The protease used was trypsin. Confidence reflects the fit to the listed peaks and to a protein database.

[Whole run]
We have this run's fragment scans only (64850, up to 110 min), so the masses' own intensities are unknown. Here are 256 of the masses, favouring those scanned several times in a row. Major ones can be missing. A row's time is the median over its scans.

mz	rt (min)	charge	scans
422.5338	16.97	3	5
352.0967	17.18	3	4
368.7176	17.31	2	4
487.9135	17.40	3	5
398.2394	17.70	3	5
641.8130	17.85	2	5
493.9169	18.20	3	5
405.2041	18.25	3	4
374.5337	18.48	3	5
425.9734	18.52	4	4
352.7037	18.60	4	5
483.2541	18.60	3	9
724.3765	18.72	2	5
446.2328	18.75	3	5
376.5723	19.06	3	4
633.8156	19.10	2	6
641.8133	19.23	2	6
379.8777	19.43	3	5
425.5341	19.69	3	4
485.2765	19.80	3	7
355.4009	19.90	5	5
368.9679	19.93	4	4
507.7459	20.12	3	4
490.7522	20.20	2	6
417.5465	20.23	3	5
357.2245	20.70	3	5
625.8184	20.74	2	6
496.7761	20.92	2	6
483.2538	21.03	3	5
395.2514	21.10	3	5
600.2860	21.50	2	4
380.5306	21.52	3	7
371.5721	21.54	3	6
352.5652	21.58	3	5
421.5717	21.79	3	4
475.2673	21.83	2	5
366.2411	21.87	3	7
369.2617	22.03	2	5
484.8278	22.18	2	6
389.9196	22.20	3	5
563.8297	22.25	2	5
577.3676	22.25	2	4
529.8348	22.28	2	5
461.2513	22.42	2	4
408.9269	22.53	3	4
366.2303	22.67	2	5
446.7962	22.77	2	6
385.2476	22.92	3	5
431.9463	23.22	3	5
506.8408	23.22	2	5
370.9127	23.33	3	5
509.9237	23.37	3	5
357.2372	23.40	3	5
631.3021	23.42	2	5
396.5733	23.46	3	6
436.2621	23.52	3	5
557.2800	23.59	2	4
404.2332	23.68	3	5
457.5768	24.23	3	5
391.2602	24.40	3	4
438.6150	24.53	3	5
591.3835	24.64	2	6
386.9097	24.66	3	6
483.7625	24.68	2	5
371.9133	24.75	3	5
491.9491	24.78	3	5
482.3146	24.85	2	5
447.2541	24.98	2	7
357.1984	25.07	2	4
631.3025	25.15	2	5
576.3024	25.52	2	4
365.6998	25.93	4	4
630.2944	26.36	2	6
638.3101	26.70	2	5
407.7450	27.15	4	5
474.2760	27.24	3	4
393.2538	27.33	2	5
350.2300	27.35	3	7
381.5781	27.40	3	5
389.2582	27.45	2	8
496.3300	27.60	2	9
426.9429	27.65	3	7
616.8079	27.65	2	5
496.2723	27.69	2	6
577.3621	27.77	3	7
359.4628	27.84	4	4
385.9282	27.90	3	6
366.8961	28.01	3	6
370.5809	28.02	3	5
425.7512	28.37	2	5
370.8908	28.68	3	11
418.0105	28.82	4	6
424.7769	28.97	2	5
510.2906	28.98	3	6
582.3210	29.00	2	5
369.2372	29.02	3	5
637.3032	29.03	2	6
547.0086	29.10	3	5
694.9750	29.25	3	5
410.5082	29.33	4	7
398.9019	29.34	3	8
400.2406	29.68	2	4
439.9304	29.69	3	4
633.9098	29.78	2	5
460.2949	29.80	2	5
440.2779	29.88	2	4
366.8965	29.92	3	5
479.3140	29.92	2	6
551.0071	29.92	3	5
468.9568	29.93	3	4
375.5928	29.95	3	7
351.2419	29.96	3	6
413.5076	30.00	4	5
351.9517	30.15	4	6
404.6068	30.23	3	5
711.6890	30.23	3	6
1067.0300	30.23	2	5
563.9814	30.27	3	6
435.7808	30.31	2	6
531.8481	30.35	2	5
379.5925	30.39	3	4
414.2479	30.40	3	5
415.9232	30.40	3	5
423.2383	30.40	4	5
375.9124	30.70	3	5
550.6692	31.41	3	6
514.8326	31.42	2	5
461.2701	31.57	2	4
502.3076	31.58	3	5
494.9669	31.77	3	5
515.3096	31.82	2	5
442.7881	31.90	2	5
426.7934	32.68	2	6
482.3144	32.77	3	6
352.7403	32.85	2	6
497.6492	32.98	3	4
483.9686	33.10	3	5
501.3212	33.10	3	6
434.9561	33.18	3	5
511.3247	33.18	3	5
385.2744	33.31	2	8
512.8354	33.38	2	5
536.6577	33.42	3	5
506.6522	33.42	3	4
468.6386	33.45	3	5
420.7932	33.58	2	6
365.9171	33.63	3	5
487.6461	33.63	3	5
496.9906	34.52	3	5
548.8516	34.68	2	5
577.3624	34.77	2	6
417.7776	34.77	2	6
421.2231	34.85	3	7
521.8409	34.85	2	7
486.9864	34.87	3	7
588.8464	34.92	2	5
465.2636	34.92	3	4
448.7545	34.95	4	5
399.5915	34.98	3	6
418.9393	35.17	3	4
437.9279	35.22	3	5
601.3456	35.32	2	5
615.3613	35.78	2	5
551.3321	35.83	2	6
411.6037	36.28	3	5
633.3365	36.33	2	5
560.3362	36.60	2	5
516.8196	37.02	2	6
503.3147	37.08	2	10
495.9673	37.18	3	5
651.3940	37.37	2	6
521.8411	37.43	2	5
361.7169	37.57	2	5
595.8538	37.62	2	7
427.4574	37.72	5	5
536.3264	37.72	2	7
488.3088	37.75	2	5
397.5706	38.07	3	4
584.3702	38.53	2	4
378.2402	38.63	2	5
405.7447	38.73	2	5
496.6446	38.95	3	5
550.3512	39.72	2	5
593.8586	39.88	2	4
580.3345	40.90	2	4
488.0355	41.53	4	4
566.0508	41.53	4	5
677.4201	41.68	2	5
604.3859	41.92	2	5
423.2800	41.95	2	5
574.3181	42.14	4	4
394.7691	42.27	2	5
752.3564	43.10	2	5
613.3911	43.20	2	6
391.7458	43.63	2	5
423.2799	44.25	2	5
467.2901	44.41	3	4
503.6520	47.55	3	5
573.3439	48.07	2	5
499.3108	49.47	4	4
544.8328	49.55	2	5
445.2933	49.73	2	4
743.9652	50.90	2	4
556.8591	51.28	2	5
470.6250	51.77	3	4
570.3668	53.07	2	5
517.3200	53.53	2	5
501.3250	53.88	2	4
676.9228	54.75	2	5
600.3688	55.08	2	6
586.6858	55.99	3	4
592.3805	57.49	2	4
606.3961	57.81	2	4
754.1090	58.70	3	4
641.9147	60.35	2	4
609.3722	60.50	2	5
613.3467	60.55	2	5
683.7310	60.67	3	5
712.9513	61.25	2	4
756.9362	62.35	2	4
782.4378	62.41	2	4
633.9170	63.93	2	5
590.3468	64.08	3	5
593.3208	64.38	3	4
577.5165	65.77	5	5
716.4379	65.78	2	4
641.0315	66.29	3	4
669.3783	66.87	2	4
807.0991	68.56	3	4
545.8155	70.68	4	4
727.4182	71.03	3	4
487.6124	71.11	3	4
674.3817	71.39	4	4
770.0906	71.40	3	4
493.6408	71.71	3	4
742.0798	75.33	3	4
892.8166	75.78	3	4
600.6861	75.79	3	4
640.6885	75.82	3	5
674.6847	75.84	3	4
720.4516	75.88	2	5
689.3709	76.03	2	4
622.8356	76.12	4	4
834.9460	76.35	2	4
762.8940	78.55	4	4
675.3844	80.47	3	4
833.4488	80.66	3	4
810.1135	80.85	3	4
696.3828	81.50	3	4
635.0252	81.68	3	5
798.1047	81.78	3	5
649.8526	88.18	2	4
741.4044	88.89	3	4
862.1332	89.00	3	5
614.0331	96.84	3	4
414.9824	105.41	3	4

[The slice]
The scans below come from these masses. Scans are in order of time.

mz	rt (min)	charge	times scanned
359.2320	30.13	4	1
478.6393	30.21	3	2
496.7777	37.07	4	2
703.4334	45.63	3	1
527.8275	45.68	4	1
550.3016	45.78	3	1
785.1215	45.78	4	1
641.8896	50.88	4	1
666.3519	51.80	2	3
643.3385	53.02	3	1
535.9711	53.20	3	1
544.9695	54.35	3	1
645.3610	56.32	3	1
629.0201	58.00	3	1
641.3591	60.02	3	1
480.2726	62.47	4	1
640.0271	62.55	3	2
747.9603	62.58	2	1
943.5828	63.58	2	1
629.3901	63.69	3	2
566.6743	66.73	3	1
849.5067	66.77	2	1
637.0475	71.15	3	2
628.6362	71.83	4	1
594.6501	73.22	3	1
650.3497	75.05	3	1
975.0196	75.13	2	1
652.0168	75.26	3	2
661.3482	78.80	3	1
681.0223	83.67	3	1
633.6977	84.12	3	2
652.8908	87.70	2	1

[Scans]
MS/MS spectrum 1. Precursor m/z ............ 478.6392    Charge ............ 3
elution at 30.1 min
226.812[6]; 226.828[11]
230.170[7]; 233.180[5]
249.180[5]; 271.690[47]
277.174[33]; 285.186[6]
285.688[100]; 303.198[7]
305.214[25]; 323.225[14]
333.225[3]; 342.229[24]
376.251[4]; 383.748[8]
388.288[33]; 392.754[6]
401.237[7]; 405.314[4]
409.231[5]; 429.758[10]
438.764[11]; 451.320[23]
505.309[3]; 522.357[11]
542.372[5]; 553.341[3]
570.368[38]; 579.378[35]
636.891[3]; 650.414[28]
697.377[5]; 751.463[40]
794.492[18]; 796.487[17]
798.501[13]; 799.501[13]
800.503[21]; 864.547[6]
Potential peptides:
1) K(+304.21)HITAGAK(+304.21) [about even, 60%]
2) (+304.21)-KHITAGAK(+304.21) [less likely, 30%]
Identified fragments for the first candidate: y1 451.320; y2 522.357; y3 579.378; y4 650.414; y5 751.463; y6 864.547; b2 570.368; b2²⁺ 285.688; b3²⁺ 342.229; b4²⁺ 392.754; b2-NH3 553.341; b2-NH3²⁺ 277.174; b3-H2O²⁺ 333.225; b4-H2O²⁺ 383.748; a1 405.314; a2 542.372; tag ion 305.214

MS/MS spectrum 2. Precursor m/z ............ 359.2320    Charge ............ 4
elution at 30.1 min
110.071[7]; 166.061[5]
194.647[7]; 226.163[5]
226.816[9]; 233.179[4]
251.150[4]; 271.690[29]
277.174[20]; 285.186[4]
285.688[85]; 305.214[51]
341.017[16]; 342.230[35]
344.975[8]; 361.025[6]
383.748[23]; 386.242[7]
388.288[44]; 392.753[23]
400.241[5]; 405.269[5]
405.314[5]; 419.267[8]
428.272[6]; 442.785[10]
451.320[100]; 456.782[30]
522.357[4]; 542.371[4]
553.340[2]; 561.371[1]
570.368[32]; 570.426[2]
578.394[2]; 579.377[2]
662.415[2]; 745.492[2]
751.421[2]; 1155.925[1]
Potential peptides:
1) K(+304.21)HITAGAK(+304.21) [about even, 60%]
2) (+304.21)-KHITAGAK(+304.21) [less likely, 30%]
Identified fragments for the first candidate: y1 451.320; y1²⁺ 226.163; y2 522.357; y3 579.377; b2 570.368; b2²⁺ 285.688; b3²⁺ 342.230; b4²⁺ 392.753; b5²⁺ 428.272; b6²⁺ 456.782; y3-H2O 561.371; b2-NH3 553.340; b2-NH3²⁺ 277.174; b4-H2O²⁺ 383.748; b5-H2O²⁺ 419.267; a1 405.314; a2 542.371; int. HI 251.150; immonium H 110.071; tag ion 305.214

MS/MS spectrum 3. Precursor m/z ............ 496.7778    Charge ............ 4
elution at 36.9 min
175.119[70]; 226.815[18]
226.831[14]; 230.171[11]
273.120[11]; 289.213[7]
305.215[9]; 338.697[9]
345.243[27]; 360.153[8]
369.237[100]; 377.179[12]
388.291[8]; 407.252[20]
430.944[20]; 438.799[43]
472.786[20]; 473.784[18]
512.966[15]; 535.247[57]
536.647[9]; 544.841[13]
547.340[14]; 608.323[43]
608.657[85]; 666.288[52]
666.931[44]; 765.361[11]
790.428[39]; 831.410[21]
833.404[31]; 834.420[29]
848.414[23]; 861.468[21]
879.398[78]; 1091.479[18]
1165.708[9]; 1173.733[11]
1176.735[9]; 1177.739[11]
Potential peptides:
1) (+304.21)-RK(+304.21)PDNVMSASDR [almost certain, 99%]
Identified fragments: y1 175.119; y3 377.179; y5 535.247; y6 666.288; y7 765.361; y8 879.398; y10 1091.479; b4³⁺ 369.237; b5³⁺ 407.252; b8³⁺ 512.966; b9³⁺ 536.647; y2-NH3 273.120; y3-NH3 360.153; b2-NH3²⁺ 438.799; b4-NH3²⁺ 544.841; tag ion 305.215

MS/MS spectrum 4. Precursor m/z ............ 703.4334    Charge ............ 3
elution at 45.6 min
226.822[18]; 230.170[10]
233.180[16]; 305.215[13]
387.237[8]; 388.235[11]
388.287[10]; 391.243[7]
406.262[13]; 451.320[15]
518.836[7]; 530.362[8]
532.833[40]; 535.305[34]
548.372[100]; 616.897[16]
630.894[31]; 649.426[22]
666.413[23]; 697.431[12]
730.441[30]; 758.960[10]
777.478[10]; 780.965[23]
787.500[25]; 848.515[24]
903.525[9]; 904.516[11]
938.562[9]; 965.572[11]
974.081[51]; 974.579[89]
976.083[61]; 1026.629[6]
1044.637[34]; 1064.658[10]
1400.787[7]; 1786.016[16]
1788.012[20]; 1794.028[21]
Potential peptides:
1) (+304.21)-TEPK(+304.21)PVAQTPK(+304.21) [almost certain, 99%]
Identified fragments: y1 451.320; y2 548.372; y3 649.426; y4 777.478; y5 848.515; y7 1044.637; y9²⁺ 787.500; b1 406.262; b2 535.305; b4 1064.658; b4²⁺ 532.833; b6²⁺ 630.894; b7²⁺ 666.413; b8²⁺ 730.441; b9²⁺ 780.965; y2-H2O 530.362; y7-H2O 1026.629; precursor-H2O³⁺ 697.431; tag ion 305.215

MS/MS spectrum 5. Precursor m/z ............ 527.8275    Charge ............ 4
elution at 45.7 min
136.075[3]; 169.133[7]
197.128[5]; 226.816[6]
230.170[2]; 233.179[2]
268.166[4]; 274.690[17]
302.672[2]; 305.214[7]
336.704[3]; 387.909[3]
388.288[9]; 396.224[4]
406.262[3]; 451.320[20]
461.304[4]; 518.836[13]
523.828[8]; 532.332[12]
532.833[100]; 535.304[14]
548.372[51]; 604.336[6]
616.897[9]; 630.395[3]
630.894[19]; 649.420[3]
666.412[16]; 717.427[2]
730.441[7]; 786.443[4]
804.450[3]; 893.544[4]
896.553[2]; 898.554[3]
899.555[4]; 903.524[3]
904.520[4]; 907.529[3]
The same neutral mass as scan 4, in a different charge state and at about the same time. The peaks in common include scan 4's b2, b4²⁺, b6²⁺, b7²⁺, b8²⁺, y1, y2 and y3.
Potential peptides:
1) (+304.21)-TEPK(+304.21)PVAQTPK(+304.21) [almost certain, 99%]
Identified fragments: y1 451.320; y2 548.372; y2²⁺ 274.690; y3 649.420; b1 406.262; b2 535.304; b4²⁺ 532.833; b6²⁺ 630.894; b7²⁺ 666.412; b8²⁺ 730.441; b4-H2O²⁺ 523.828; int. PV-CO 169.133; int. PV 197.128; int. PVA 268.166; int. PVAQ 396.224; tag ion 305.214

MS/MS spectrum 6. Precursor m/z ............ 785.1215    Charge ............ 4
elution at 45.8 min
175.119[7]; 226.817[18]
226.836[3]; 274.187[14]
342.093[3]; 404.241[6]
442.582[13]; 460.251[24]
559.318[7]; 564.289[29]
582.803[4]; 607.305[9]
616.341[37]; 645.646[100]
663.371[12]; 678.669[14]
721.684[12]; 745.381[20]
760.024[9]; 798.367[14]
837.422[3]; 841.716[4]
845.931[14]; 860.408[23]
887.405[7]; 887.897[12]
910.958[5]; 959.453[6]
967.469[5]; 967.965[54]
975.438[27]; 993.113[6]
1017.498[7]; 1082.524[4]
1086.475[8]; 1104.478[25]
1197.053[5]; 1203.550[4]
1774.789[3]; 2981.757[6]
Potential peptides:
1) (+304.21)-SK(+304.21)RDDDSYDEDVEDDEGVGEVR [almost certain, 99%]
Identified fragments: y1 175.119; y2 274.187; y4 460.251; y5 559.318; y6 616.341; y7 745.381; y8 860.408; y9 975.438; y10 1104.478; y11 1203.550; b5³⁺ 404.241; b6²⁺ 663.371; b6³⁺ 442.582; b9²⁺ 845.931; b9³⁺ 564.289; b10³⁺ 607.305; b11²⁺ 967.965; b11³⁺ 645.646; b12²⁺ 1017.498; b12³⁺ 678.669; b13³⁺ 721.684; b14³⁺ 760.024; b15²⁺ 1197.053; b15³⁺ 798.367; y10-H2O 1086.475; b9-NH3²⁺ 837.422; b11-NH3²⁺ 959.453

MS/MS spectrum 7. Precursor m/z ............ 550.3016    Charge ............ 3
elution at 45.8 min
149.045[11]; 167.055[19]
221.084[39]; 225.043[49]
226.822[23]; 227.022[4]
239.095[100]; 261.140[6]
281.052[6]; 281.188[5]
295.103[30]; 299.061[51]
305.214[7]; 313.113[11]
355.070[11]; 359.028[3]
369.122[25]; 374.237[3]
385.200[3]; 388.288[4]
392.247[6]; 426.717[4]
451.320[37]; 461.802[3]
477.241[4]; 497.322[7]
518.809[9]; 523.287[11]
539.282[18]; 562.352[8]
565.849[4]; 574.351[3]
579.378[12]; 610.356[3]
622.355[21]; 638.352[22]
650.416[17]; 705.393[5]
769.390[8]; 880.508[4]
Potential peptides:
1) (+304.21)-SM(+15.99)VMTEAQK(+304.21) [about even, 50%]
2) (+304.21)-SMVM(+15.99)TEAQK(+304.21) [about even, 45%]
Identified fragments for the first candidate: y1 451.320; y2 579.378; y3 650.416; y5 880.508; b1 392.247; b2 539.282; b3 638.352; b4 769.390; y2-NH3 562.352; b3-CH4SO 574.351; b4-CH4SO 705.393; a3 610.356; tag ion 305.214

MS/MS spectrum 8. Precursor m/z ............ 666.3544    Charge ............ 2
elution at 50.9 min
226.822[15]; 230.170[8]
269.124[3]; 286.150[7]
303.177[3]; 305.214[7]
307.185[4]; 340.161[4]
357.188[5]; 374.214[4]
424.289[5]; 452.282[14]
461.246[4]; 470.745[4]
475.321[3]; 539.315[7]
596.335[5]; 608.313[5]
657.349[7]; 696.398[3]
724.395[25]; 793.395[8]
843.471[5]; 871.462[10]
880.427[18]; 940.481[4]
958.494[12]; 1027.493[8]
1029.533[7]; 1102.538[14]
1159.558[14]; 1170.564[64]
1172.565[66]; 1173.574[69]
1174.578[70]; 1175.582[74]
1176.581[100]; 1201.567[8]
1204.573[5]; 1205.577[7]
Potential peptides:
1) (+304.21)-FSGQFSAQR [almost certain, 99%]
Identified fragments: y2 303.177; y3 374.214; y4 461.246; y5 608.313; y7 793.395; y8 880.427; b1 452.282; b2 539.315; b3 596.335; b4 724.395; b5 871.462; b6 958.494; b7 1029.533; y2-NH3 286.150; y3-NH3 357.188; b6-H2O 940.481; a1 424.289; a4 696.398; a5 843.471; precursor-H2O²⁺ 657.349; tag ion 305.214

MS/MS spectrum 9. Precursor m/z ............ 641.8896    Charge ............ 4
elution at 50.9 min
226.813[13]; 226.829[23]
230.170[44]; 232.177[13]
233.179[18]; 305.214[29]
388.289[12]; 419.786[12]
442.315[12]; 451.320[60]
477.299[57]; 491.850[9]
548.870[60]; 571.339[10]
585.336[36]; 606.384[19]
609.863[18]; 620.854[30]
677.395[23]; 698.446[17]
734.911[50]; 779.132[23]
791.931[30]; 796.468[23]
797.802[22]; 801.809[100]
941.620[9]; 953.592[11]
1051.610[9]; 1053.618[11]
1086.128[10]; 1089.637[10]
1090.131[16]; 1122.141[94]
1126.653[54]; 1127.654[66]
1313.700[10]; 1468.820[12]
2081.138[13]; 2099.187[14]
Potential peptides:
1) (+304.21)-TK(+304.21)DSEALDNVK(+304.21)K(+304.21) [almost certain, 99%]
Identified fragments: y1 451.320; y2²⁺ 442.315; y3²⁺ 491.850; y4²⁺ 548.870; y5²⁺ 606.384; y7²⁺ 698.446; b2²⁺ 419.786; b3 953.592; b3²⁺ 477.299; b5²⁺ 585.336; b6²⁺ 620.854; b7²⁺ 677.395; b8 1468.820; b8²⁺ 734.911; b9²⁺ 791.931; tag ion 305.214

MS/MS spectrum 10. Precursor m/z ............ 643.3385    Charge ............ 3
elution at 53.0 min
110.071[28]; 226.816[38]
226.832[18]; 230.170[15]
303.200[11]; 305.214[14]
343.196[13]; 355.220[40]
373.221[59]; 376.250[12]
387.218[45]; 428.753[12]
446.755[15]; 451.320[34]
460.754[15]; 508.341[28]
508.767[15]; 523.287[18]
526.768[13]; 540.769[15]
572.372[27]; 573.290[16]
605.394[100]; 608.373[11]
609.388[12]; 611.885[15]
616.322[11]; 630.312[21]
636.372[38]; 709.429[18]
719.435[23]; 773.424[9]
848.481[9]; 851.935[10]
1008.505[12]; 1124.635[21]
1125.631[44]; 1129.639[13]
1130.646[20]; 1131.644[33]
Potential peptides:
1) (+304.21)-AM(+15.99)LHFC(+57.02)ENPGK(+304.21) [almost certain, 99%]
Identified fragments: y1 451.320; y2 508.341; y3 605.394; y3²⁺ 303.200; y4 719.435; y5 848.481; y6 1008.505; b1 376.250; b2 523.287; b3 636.372; b4 773.424; b4²⁺ 387.218; b5²⁺ 460.754; b6²⁺ 540.769; b3-CH4SO 572.372; b4-CH4SO 709.429; a3 608.373; immonium H 110.071; tag ion 305.214

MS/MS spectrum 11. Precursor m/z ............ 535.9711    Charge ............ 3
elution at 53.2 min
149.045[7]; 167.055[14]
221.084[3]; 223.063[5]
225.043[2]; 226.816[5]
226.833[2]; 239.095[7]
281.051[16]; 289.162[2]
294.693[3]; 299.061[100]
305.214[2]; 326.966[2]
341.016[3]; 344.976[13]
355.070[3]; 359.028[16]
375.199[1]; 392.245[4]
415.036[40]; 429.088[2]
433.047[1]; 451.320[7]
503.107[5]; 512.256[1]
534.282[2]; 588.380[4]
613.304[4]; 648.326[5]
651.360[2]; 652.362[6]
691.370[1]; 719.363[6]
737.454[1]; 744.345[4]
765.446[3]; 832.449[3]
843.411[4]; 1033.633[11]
Potential peptides:
1) (+304.21)-GGDNALWHK(+304.21) [highly likely, 90%]
Identified fragments: y1 451.320; y2 588.380; y2²⁺ 294.693; b3 534.282; b4 648.326; b5 719.363; b6 832.449; a5 691.370; tag ion 305.214
Probable second peptide in the scan: (+304.21)-SPYIVMTHAER, charge 3, m/z 536.62; its peaks: y3 375.199; y4 512.256; y5 613.304; b3 652.362; y6 744.345; b4 765.446; y7 843.411

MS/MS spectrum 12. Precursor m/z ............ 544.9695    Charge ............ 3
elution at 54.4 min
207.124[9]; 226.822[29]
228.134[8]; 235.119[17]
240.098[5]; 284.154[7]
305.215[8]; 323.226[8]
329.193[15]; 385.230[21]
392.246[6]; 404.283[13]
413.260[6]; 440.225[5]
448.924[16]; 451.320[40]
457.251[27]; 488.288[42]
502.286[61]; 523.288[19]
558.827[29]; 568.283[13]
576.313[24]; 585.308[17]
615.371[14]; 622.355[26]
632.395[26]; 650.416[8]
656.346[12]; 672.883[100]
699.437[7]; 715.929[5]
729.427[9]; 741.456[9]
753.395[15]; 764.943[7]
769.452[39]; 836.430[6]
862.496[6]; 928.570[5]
Potential peptides:
1) (+304.21)-SMVMTEAQK(+304.21) [almost certain, 99%]
Identified fragments: y1 451.320; y3 650.416; b1 392.246; b2 523.288; b3 622.355; b4 753.395; y5-H2O 862.496; b5-H2O 836.430; tag ion 305.215

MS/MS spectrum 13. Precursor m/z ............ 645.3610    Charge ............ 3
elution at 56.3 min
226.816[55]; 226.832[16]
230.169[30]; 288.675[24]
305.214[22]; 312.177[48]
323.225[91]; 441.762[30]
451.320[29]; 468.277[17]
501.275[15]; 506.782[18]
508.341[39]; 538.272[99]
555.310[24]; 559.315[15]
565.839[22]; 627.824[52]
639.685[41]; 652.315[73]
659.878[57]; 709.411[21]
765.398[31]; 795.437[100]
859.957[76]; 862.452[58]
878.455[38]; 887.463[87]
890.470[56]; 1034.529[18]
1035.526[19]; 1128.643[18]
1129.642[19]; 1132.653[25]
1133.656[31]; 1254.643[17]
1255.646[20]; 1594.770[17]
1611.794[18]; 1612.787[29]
Potential peptides:
1) (+304.21)-RDW(+15.99)YVVDATGK(+304.21) [less likely, 20%]
2) (+304.21)-RDFTRVMESGK(+304.21) [less likely, 5%]
Identified fragments for the first candidate: y1 451.320; y2 508.341; b2²⁺ 288.675; b7 1254.643; b7²⁺ 627.824; b2-NH3 559.315; precursor-NH3³⁺ 639.685; tag ion 305.214; b7 M+1 1255.646

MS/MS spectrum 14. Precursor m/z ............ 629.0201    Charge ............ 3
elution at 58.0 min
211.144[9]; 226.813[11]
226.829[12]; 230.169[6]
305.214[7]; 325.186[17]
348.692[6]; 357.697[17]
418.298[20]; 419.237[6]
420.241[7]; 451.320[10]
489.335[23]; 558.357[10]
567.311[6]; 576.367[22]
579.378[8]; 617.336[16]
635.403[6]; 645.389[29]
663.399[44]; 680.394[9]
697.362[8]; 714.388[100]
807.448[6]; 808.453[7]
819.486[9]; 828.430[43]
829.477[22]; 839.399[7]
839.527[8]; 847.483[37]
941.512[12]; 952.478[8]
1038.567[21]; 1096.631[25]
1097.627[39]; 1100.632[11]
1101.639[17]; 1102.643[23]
Potential peptides:
1) (+304.21)-LASSPSPLNPGTNVAR [almost certain, 99%]
Identified fragments: y6 617.336; y7 714.388; y7²⁺ 357.697; y8 828.430; y9 941.512; y10 1038.567; b1 418.298; b2 489.335; b3 576.367; b4 663.399; b6 847.483; y7-NH3 697.362; y7-H2O²⁺ 348.692; b3-H2O 558.357; b4-H2O 645.389; b6-H2O 829.477; a4 635.403; a6 819.486; int. PL 211.144; int. PLN 325.186; tag ion 305.214

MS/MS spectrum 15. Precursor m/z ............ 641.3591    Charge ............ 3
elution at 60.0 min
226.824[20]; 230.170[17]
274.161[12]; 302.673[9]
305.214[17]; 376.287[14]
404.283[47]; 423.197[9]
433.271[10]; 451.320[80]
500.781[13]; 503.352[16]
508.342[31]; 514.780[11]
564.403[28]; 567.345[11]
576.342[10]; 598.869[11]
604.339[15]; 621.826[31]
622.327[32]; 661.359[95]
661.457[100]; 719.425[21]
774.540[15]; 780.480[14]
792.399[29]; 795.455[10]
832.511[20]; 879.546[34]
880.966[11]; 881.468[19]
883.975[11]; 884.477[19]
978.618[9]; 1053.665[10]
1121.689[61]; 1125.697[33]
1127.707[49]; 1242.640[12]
Potential peptides:
1) (+304.21)-RDW(+3.99)YVVDATGK(+304.21) [highly likely, 85%]
Identified fragments: y1 451.320; y2 508.342; y5 795.455; b2 576.342; b5²⁺ 514.780; b7 1242.640; b7²⁺ 621.826; tag ion 305.214; b7²⁺ M+1 622.327

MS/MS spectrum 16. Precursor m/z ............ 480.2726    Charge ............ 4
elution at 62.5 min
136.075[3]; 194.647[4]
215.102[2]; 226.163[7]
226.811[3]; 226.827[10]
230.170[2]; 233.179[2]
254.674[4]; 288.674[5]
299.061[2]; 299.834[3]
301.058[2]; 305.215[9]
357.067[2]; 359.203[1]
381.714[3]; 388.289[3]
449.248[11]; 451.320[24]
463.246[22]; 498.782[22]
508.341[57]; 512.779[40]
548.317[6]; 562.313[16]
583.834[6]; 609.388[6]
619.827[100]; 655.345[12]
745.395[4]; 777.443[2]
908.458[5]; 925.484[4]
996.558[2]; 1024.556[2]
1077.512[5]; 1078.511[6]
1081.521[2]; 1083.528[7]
Relative to scan 15, this peptide measures about 3.99 Da lighter. Shared peaks include scan 15's y1 and y2. Moved by the same mass, divided by the ion's charge: scan 15's b5²⁺ to 512.779, b7²⁺ to 619.827.
Potential peptides:
1) (+304.21)-RDWYVVDATGK(+304.21) [almost certain, 99%]
Identified fragments: y1 451.320; y1²⁺ 226.163; y2 508.341; y2²⁺ 254.674; y3 609.388; b2²⁺ 288.674; b3²⁺ 381.714; b4 925.484; b4²⁺ 463.246; b5 1024.556; b5²⁺ 512.779; b6²⁺ 562.313; b7²⁺ 619.827; b8²⁺ 655.345; y5-H2O 777.443; b3-NH3 745.395; b4-NH3 908.458; a5 996.558; int. VD 215.102; immonium Y 136.075; tag ion 305.215

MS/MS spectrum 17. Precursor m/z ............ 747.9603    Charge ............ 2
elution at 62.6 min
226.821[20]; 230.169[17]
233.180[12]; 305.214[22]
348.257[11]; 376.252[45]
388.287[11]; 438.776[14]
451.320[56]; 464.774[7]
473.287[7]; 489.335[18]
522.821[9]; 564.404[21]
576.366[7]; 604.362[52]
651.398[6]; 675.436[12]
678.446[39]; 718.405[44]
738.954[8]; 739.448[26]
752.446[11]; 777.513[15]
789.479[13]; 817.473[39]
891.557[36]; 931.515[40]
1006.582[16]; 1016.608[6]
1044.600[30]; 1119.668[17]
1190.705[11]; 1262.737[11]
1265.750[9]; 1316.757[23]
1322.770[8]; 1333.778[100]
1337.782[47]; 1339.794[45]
Potential peptides:
1) (+304.21)-ALDNVNLK(+304.21) [about even, 50%]
2) (+304.21)-ALDNVNIK(+304.21) [about even, 50%]
Identified fragments for the first candidate: y1 451.320; y2 564.404; y3 678.446; y4 777.513; y5 891.557; y6 1006.582; y7 1119.668; b1 376.252; b2 489.335; b3 604.362; b4 718.405; b5 817.473; b6 931.515; b7 1044.600; a1 348.257; a3 576.366; a5 789.479; a7 1016.608; precursor-H2O²⁺ 738.954; precursor-NH3²⁺ 739.448; tag ion 305.214

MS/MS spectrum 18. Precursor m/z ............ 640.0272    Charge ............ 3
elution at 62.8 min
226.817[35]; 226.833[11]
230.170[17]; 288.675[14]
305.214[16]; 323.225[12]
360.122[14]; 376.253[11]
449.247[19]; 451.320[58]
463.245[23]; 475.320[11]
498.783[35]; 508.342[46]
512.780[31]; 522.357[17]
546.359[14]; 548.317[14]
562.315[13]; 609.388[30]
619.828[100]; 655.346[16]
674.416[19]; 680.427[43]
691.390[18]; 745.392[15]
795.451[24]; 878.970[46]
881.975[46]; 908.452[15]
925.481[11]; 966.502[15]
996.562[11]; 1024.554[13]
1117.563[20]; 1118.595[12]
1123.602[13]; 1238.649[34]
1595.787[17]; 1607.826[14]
The same neutral mass as scan 16, at another charge and at about the same time. Shared peaks include that scan's b5, b5²⁺, b6²⁺, b7²⁺, b8²⁺, y1, y2 and y3.
Potential peptides:
1) (+304.21)-RDWYVVDATGK(+304.21) [almost certain, 99%]
Identified fragments: y1 451.320; y2 508.342; y3 609.388; y4 680.427; y5 795.451; b2²⁺ 288.675; b4 925.481; b4²⁺ 463.245; b5 1024.554; b5²⁺ 512.780; b6²⁺ 562.315; b7 1238.649; b7²⁺ 619.828; b8²⁺ 655.346; b3-NH3 745.392; b4-NH3 908.452; a5 996.562; tag ion 305.214

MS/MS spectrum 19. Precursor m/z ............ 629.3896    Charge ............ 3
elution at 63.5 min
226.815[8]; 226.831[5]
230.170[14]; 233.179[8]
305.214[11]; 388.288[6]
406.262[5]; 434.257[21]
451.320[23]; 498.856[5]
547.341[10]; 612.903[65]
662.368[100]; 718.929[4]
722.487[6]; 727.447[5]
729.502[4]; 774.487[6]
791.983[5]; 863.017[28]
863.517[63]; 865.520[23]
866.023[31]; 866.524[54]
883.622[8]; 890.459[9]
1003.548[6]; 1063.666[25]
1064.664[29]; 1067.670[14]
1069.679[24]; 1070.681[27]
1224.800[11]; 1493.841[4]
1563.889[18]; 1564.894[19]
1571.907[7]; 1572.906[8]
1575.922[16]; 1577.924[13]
Potential peptides:
1) (+304.21)-ELDPMIK(+304.21)K(+304.21) [about even, 50%]
2) (+304.21)-ELDPMLK(+304.21)K(+304.21) [about even, 50%]
Identified fragments for the first candidate: y1 451.320; y2 883.622; y3²⁺ 498.856; y5 1224.800; y5²⁺ 612.903; b1 434.257; b2 547.341; b3 662.368; b5 890.459; b6 1003.548; a1 406.262; int. PMIK(+304.21) 774.487; tag ion 305.214

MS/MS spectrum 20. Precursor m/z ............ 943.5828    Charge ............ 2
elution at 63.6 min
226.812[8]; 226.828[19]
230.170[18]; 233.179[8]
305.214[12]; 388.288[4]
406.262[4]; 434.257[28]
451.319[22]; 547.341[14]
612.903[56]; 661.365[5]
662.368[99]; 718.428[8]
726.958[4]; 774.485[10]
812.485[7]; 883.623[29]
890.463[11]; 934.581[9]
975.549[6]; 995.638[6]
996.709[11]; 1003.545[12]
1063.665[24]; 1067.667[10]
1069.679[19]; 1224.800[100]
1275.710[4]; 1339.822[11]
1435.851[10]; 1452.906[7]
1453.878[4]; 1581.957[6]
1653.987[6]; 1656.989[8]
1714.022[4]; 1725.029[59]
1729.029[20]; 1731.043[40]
Potential peptides:
1) (+304.21)-ELDPMIK(+304.21)K(+304.21) [about even, 50%]
2) (+304.21)-ELDPMLK(+304.21)K(+304.21) [about even, 50%]
Identified fragments for the first candidate: y1 451.319; y2 883.623; y3 996.709; y5 1224.800; y5²⁺ 612.903; y6 1339.822; y7 1452.906; y7²⁺ 726.958; b1 434.257; b2 547.341; b3 662.368; b5 890.463; b6 1003.545; b7 1435.851; b7²⁺ 718.428; a1 406.262; a6 975.549; precursor-H2O²⁺ 934.581; int. PMIK(+304.21) 774.485; tag ion 305.214

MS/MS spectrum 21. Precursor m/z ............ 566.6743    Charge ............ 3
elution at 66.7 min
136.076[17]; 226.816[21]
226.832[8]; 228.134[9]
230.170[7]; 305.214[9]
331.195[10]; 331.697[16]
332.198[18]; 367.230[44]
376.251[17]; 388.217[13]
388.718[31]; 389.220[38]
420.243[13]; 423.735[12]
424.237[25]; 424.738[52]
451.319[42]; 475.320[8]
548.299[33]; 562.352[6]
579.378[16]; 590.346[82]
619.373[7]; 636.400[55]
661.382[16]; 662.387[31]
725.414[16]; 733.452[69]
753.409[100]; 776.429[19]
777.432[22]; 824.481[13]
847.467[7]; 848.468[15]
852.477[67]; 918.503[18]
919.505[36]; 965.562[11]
Potential peptides:
1) (+304.21)-AVDYVLPGQK(+304.21) [almost certain, 99%]
Identified fragments: y1 451.319; y2 579.378; y3 636.400; y4 733.452; y4²⁺ 367.230; b1 376.251; b2 475.320; b3 590.346; b4 753.409; b5 852.477; b6 965.562; y3-NH3 619.373; a3 562.352; a4 725.414; a5 824.481; immonium Y 136.076; tag ion 305.214

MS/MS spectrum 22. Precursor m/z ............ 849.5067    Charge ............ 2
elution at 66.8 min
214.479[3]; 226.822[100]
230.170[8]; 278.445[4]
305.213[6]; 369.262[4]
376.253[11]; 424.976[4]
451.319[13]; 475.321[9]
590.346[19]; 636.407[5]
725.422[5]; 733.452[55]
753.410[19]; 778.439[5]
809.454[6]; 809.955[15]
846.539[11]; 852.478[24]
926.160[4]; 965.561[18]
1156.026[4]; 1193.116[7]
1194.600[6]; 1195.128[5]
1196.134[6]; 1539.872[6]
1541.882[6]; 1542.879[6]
Same neutral mass as scan 21, in a different charge state and at about the same time. The peaks in common include that scan's b1, b2, b3, b4, b5, b6, y1 and y4.
Potential peptides:
1) (+304.21)-AVDYVLPGQK(+304.21) [almost certain, 99%]
Identified fragments: y1 451.319; y4 733.452; y5 846.539; b1 376.253; b2 475.321; b3 590.346; b4 753.410; b5 852.478; b6 965.561; tag ion 305.213

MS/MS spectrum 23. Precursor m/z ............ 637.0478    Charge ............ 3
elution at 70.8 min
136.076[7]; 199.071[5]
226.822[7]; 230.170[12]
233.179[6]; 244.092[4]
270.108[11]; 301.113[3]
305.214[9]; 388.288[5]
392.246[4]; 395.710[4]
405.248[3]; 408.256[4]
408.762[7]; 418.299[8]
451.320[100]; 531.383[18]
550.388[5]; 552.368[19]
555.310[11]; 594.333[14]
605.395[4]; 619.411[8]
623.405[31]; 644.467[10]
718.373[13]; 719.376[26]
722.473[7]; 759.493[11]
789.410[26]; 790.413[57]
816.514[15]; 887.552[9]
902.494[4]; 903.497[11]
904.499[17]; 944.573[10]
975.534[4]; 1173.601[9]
Potential peptides:
1) (+304.21)-LILDGAGNEVATK(+304.21) [almost certain, 99%]
Identified fragments: y1 451.320; y2 552.368; y3 623.405; y4 722.473; b1 418.299; b2 531.383; b3 644.467; b4 759.493; b5 816.514; b6 887.552; b7 944.573; y3-H2O 605.395; int. NE 244.092; int. GNE 301.113; tag ion 305.214

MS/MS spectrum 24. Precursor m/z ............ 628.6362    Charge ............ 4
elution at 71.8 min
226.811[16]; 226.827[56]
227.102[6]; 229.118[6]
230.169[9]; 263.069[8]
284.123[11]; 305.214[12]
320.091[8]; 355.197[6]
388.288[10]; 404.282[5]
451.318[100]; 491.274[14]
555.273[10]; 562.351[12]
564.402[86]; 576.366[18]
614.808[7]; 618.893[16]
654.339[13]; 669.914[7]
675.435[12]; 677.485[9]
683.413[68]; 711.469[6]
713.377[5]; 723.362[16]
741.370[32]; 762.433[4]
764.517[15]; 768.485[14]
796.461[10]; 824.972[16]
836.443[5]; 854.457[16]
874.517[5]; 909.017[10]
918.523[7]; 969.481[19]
Potential peptides:
1) (+304.21)-VTAVEK(+304.21)EPEGVSLLK(+304.21) [almost certain, 99%]
Identified fragments: y1 451.318; y2 564.402; y3 677.485; y4 764.517; b1 404.282; b3 576.366; b4 675.435; b6²⁺ 618.893; b7²⁺ 683.413; b9²⁺ 796.461; b10²⁺ 824.972; b12-H2O²⁺ 909.017; int. EP 227.102; int. VE 229.118; int. PEG 284.123; int. EK(+304.21) 562.351; tag ion 305.214
Probable second peptide in the scan: (+304.21)-ADYSIDM(+15.99)GFIK(+304.21), charge 3, m/z 628.67; its peaks: b2 491.274; b3 654.339; y3 711.469; b4 741.370; b5 854.457; b6 969.481

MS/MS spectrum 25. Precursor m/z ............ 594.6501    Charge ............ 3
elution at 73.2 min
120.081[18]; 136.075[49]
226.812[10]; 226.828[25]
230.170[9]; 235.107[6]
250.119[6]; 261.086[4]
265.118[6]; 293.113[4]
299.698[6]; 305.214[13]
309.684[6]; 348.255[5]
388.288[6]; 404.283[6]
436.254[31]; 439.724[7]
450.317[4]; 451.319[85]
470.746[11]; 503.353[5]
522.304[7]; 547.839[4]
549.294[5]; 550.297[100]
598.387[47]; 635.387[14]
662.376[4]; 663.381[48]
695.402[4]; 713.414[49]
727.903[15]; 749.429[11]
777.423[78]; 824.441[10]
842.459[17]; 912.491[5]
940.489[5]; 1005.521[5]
Potential peptides:
1) (+304.21)-MNLNYEDFK(+304.21) [almost certain, 99%]
Identified fragments: y1 451.319; y2 598.387; y2²⁺ 299.698; y3 713.414; y4 842.459; y5 1005.521; b1 436.254; b2 550.297; b3 663.381; b4 777.423; b5 940.489; y3-H2O 695.402; y4-H2O 824.441; a2 522.304; a3 635.387; a4 749.429; a5 912.491; int. YE-CO 265.118; int. YE 293.113; immonium F 120.081; immonium Y 136.075; tag ion 305.214

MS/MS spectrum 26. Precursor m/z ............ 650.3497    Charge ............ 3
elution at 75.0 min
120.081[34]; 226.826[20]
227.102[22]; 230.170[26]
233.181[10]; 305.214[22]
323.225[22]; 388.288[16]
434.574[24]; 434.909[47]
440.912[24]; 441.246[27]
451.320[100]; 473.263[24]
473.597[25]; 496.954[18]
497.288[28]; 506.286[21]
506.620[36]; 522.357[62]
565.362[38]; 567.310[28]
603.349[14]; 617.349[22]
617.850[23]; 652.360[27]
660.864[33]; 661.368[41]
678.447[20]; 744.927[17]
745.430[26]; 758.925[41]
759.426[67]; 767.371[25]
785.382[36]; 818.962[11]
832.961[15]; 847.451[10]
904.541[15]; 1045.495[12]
Potential peptides:
1) (+304.21)-FDMSPYPEINK(+304.21) [almost certain, 99%]
Identified fragments: y1 451.320; y2 565.362; y3 678.447; y5 904.541; b2 567.310; b4 785.382; b6 1045.495; y8-H2O²⁺ 617.349; b4-H2O 767.371; immonium F 120.081; tag ion 305.214; y8-H2O²⁺ M+1 617.850

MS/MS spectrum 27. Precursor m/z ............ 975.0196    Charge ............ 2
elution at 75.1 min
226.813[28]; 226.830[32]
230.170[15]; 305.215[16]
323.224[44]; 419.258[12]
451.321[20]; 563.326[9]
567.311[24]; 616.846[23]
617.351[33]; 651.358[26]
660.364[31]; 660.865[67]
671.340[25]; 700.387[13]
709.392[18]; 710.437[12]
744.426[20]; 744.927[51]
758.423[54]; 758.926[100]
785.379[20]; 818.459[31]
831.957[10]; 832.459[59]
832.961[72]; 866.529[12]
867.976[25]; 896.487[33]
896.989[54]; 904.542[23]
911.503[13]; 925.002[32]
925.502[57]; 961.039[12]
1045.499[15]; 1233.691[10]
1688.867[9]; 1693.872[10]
Same neutral mass as scan 26, in a different charge state and at about the same time. Shared peaks include scan 26's b2, b4, b6, y1 and y5.
Potential peptides:
1) (+304.21)-FDMSPYPEINK(+304.21) [highly likely, 90%]
Identified fragments: y1 451.321; y5 904.542; b2 567.311; b4 785.379; b6 1045.499; y8-H2O 1233.691; tag ion 305.215

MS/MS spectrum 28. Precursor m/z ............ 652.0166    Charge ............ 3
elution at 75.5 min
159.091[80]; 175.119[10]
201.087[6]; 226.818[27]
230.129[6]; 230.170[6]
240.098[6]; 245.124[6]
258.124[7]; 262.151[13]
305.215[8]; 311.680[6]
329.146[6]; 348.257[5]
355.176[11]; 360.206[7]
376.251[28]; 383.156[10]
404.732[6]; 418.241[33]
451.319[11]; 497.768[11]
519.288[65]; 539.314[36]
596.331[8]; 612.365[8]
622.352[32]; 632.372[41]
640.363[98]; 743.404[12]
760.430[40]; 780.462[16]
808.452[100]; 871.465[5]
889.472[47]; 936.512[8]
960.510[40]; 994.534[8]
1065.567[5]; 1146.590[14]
Potential peptides:
1) (+304.21)-AYTPAWAEQITGVSR [almost certain, 99%]
Identified fragments: y1 175.119; y2 262.151; y4 418.241; y5 519.288; y6 632.372; y7 760.430; y8 889.472; y9 960.510; y10 1146.590; b1 376.251; b2 539.314; b3 640.363; b5 808.452; b6 994.534; b7 1065.567; y2-NH3 245.124; y7-NH3 743.404; y8-H2O 871.465; b3-H2O 622.352; a1 348.257; a3 612.365; a5 780.462; int. AE 201.087; int. AW-CO 230.129; int. AW 258.124; int. AEQ 329.146; int. PAW 355.176; immonium W 159.091; tag ion 305.215

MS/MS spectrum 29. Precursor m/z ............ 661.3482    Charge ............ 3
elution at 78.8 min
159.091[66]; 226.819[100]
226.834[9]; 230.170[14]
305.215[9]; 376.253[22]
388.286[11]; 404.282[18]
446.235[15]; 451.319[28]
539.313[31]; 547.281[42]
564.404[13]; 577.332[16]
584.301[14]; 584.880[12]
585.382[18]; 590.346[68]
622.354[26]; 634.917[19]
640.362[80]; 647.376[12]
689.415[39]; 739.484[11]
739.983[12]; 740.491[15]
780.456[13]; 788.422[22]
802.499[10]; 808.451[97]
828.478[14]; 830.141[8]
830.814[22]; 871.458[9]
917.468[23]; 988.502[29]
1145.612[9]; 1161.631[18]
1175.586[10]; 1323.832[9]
Relative to scan 28, the neutral mass is about 27.99 Da heavier. Recurring here: that scan's b1, b2, b3 and b5. Shifted by that mass: that scan's y4 to 446.235, y5 to 547.281, y7 to 788.422, y8 to 917.468, y9 to 988.502.
Potential peptides:
1) (+304.21)-AYTPAWAEQITGVS(+27.99)R [highly likely, 85%]
Identified fragments: y4 446.235; y5 547.281; y7 788.422; y8 917.468; y9 988.502; b1 376.253; b2 539.313; b3 640.362; b5 808.451; b3-H2O 622.354; a5 780.456; immonium W 159.091; tag ion 305.215

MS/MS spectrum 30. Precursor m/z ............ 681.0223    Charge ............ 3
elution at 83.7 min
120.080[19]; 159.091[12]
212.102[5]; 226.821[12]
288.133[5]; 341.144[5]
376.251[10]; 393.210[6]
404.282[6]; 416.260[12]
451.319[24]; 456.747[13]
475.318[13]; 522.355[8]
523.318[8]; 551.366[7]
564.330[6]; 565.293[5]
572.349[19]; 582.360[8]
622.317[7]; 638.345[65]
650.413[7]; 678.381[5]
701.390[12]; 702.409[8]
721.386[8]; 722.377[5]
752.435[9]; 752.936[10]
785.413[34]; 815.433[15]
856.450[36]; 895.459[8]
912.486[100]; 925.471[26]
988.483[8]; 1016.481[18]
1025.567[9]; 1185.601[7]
Potential peptides:
1) (+304.21)-AFDFAC(+57.02)LPNEGVGLAR [almost certain, 99%]
Identified fragments: y4 416.260; y6 572.349; y7 701.390; y8 815.433; y9 912.486; y9²⁺ 456.747; y10 1025.567; y11 1185.601; b1 376.251; b2 523.318; b3 638.345; b4 785.413; b5 856.450; b6 1016.481; y9-NH3 895.459; a6 988.483; int. PN 212.102; int. PNE 341.144; immonium F 120.080

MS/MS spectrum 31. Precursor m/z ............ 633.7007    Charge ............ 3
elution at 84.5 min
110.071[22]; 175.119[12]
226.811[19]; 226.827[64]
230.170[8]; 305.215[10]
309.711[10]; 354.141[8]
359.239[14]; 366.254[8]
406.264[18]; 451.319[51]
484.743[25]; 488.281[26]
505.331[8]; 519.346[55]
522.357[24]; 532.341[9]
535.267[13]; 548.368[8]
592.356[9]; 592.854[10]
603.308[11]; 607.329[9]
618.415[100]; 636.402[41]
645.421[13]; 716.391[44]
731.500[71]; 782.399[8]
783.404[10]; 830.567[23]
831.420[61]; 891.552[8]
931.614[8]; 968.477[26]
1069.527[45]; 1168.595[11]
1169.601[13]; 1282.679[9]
Potential peptides:
1) (+304.21)-TIVLVTHDIDEALR [almost certain, 99%]
Identified fragments: y1 175.119; y3 359.239; y4 488.281; y5 603.308; y6 716.391; y7 831.420; y8 968.477; y8²⁺ 484.743; y9 1069.527; y9²⁺ 535.267; y10 1168.595; b1 406.264; b2 519.346; b3 618.415; b4 731.500; b5 830.567; b6 931.614; b8²⁺ 592.356; int. THD 354.141; immonium H 110.071; tag ion 305.215; b8²⁺ M+1 592.854; y10 M+1 1169.601

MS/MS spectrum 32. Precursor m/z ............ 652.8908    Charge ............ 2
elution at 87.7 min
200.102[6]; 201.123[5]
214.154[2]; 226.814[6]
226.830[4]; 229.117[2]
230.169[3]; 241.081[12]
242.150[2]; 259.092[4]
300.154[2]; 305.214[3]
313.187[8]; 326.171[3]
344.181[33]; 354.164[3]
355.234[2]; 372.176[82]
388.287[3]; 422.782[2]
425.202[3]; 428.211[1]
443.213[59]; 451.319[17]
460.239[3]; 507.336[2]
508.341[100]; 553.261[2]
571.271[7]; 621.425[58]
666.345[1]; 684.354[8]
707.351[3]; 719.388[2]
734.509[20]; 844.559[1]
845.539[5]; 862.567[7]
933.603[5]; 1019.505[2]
Potential peptides:
1) (+42.01)-TDIAQLLGK(+304.21) [almost certain, 99%]
Identified fragments: y1 451.319; y2 508.341; y3 621.425; y4 734.509; y5 862.567; y6 933.603; b2 259.092; b3 372.176; b4 443.213; b5 571.271; b6 684.354; y5-NH3 845.539; b2-H2O 241.081; b3-H2O 354.164; b4-H2O 425.202; b5-H2O 553.261; b6-H2O 666.345; a3 344.181; int. AQ 200.102; int. DI-CO 201.123; int. QL-CO 214.154; int. DI 229.117; int. QL 242.150; int. DIA 300.154; int. IAQ 313.187; int. QLL 355.234; int. DIAQ 428.211; tag ion 305.214

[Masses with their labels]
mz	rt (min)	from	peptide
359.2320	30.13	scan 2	K(+304.21)HITAGAK(+304.21) (site uncertain)
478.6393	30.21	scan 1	K(+304.21)HITAGAK(+304.21) (site uncertain)
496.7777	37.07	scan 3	(+304.21)-RK(+304.21)PDNVMSASDR
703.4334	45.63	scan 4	(+304.21)-TEPK(+304.21)PVAQTPK(+304.21)
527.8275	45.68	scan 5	(+304.21)-TEPK(+304.21)PVAQTPK(+304.21)
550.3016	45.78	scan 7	(+304.21)-SM(+15.99)VMTEAQK(+304.21) (site uncertain)
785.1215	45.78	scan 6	(+304.21)-SK(+304.21)RDDDSYDEDVEDDEGVGEVR
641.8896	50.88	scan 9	(+304.21)-TK(+304.21)DSEALDNVK(+304.21)K(+304.21)
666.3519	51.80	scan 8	(+304.21)-FSGQFSAQR
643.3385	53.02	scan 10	(+304.21)-AM(+15.99)LHFC(+57.02)ENPGK(+304.21)
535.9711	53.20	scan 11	(+304.21)-GGDNALWHK(+304.21)
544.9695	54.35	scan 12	(+304.21)-SMVMTEAQK(+304.21)
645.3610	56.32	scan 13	(+304.21)-RDW(+15.99)YVVDATGK(+304.21) (only a guess)
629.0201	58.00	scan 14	(+304.21)-LASSPSPLNPGTNVAR
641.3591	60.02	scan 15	(+304.21)-RDW(+3.99)YVVDATGK(+304.21)
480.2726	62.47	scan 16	(+304.21)-RDWYVVDATGK(+304.21)
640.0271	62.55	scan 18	(+304.21)-RDWYVVDATGK(+304.21)
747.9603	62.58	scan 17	(+304.21)-ALDNVNLK(+304.21) (I or L uncertain)
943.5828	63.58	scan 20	(+304.21)-ELDPMIK(+304.21)K(+304.21) (I or L uncertain)
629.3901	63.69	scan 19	(+304.21)-ELDPMIK(+304.21)K(+304.21) (I or L uncertain)
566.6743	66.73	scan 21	(+304.21)-AVDYVLPGQK(+304.21)
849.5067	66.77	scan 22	(+304.21)-AVDYVLPGQK(+304.21)
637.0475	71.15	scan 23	(+304.21)-LILDGAGNEVATK(+304.21)
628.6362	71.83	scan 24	(+304.21)-VTAVEK(+304.21)EPEGVSLLK(+304.21)
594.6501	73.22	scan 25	(+304.21)-MNLNYEDFK(+304.21)
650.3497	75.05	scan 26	(+304.21)-FDMSPYPEINK(+304.21)
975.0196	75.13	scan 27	(+304.21)-FDMSPYPEINK(+304.21)
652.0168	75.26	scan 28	(+304.21)-AYTPAWAEQITGVSR
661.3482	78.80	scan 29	(+304.21)-AYTPAWAEQITGVS(+27.99)R
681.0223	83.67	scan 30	(+304.21)-AFDFAC(+57.02)LPNEGVGLAR
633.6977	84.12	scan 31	(+304.21)-TIVLVTHDIDEALR
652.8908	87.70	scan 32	(+42.01)-TDIAQLLGK(+304.21)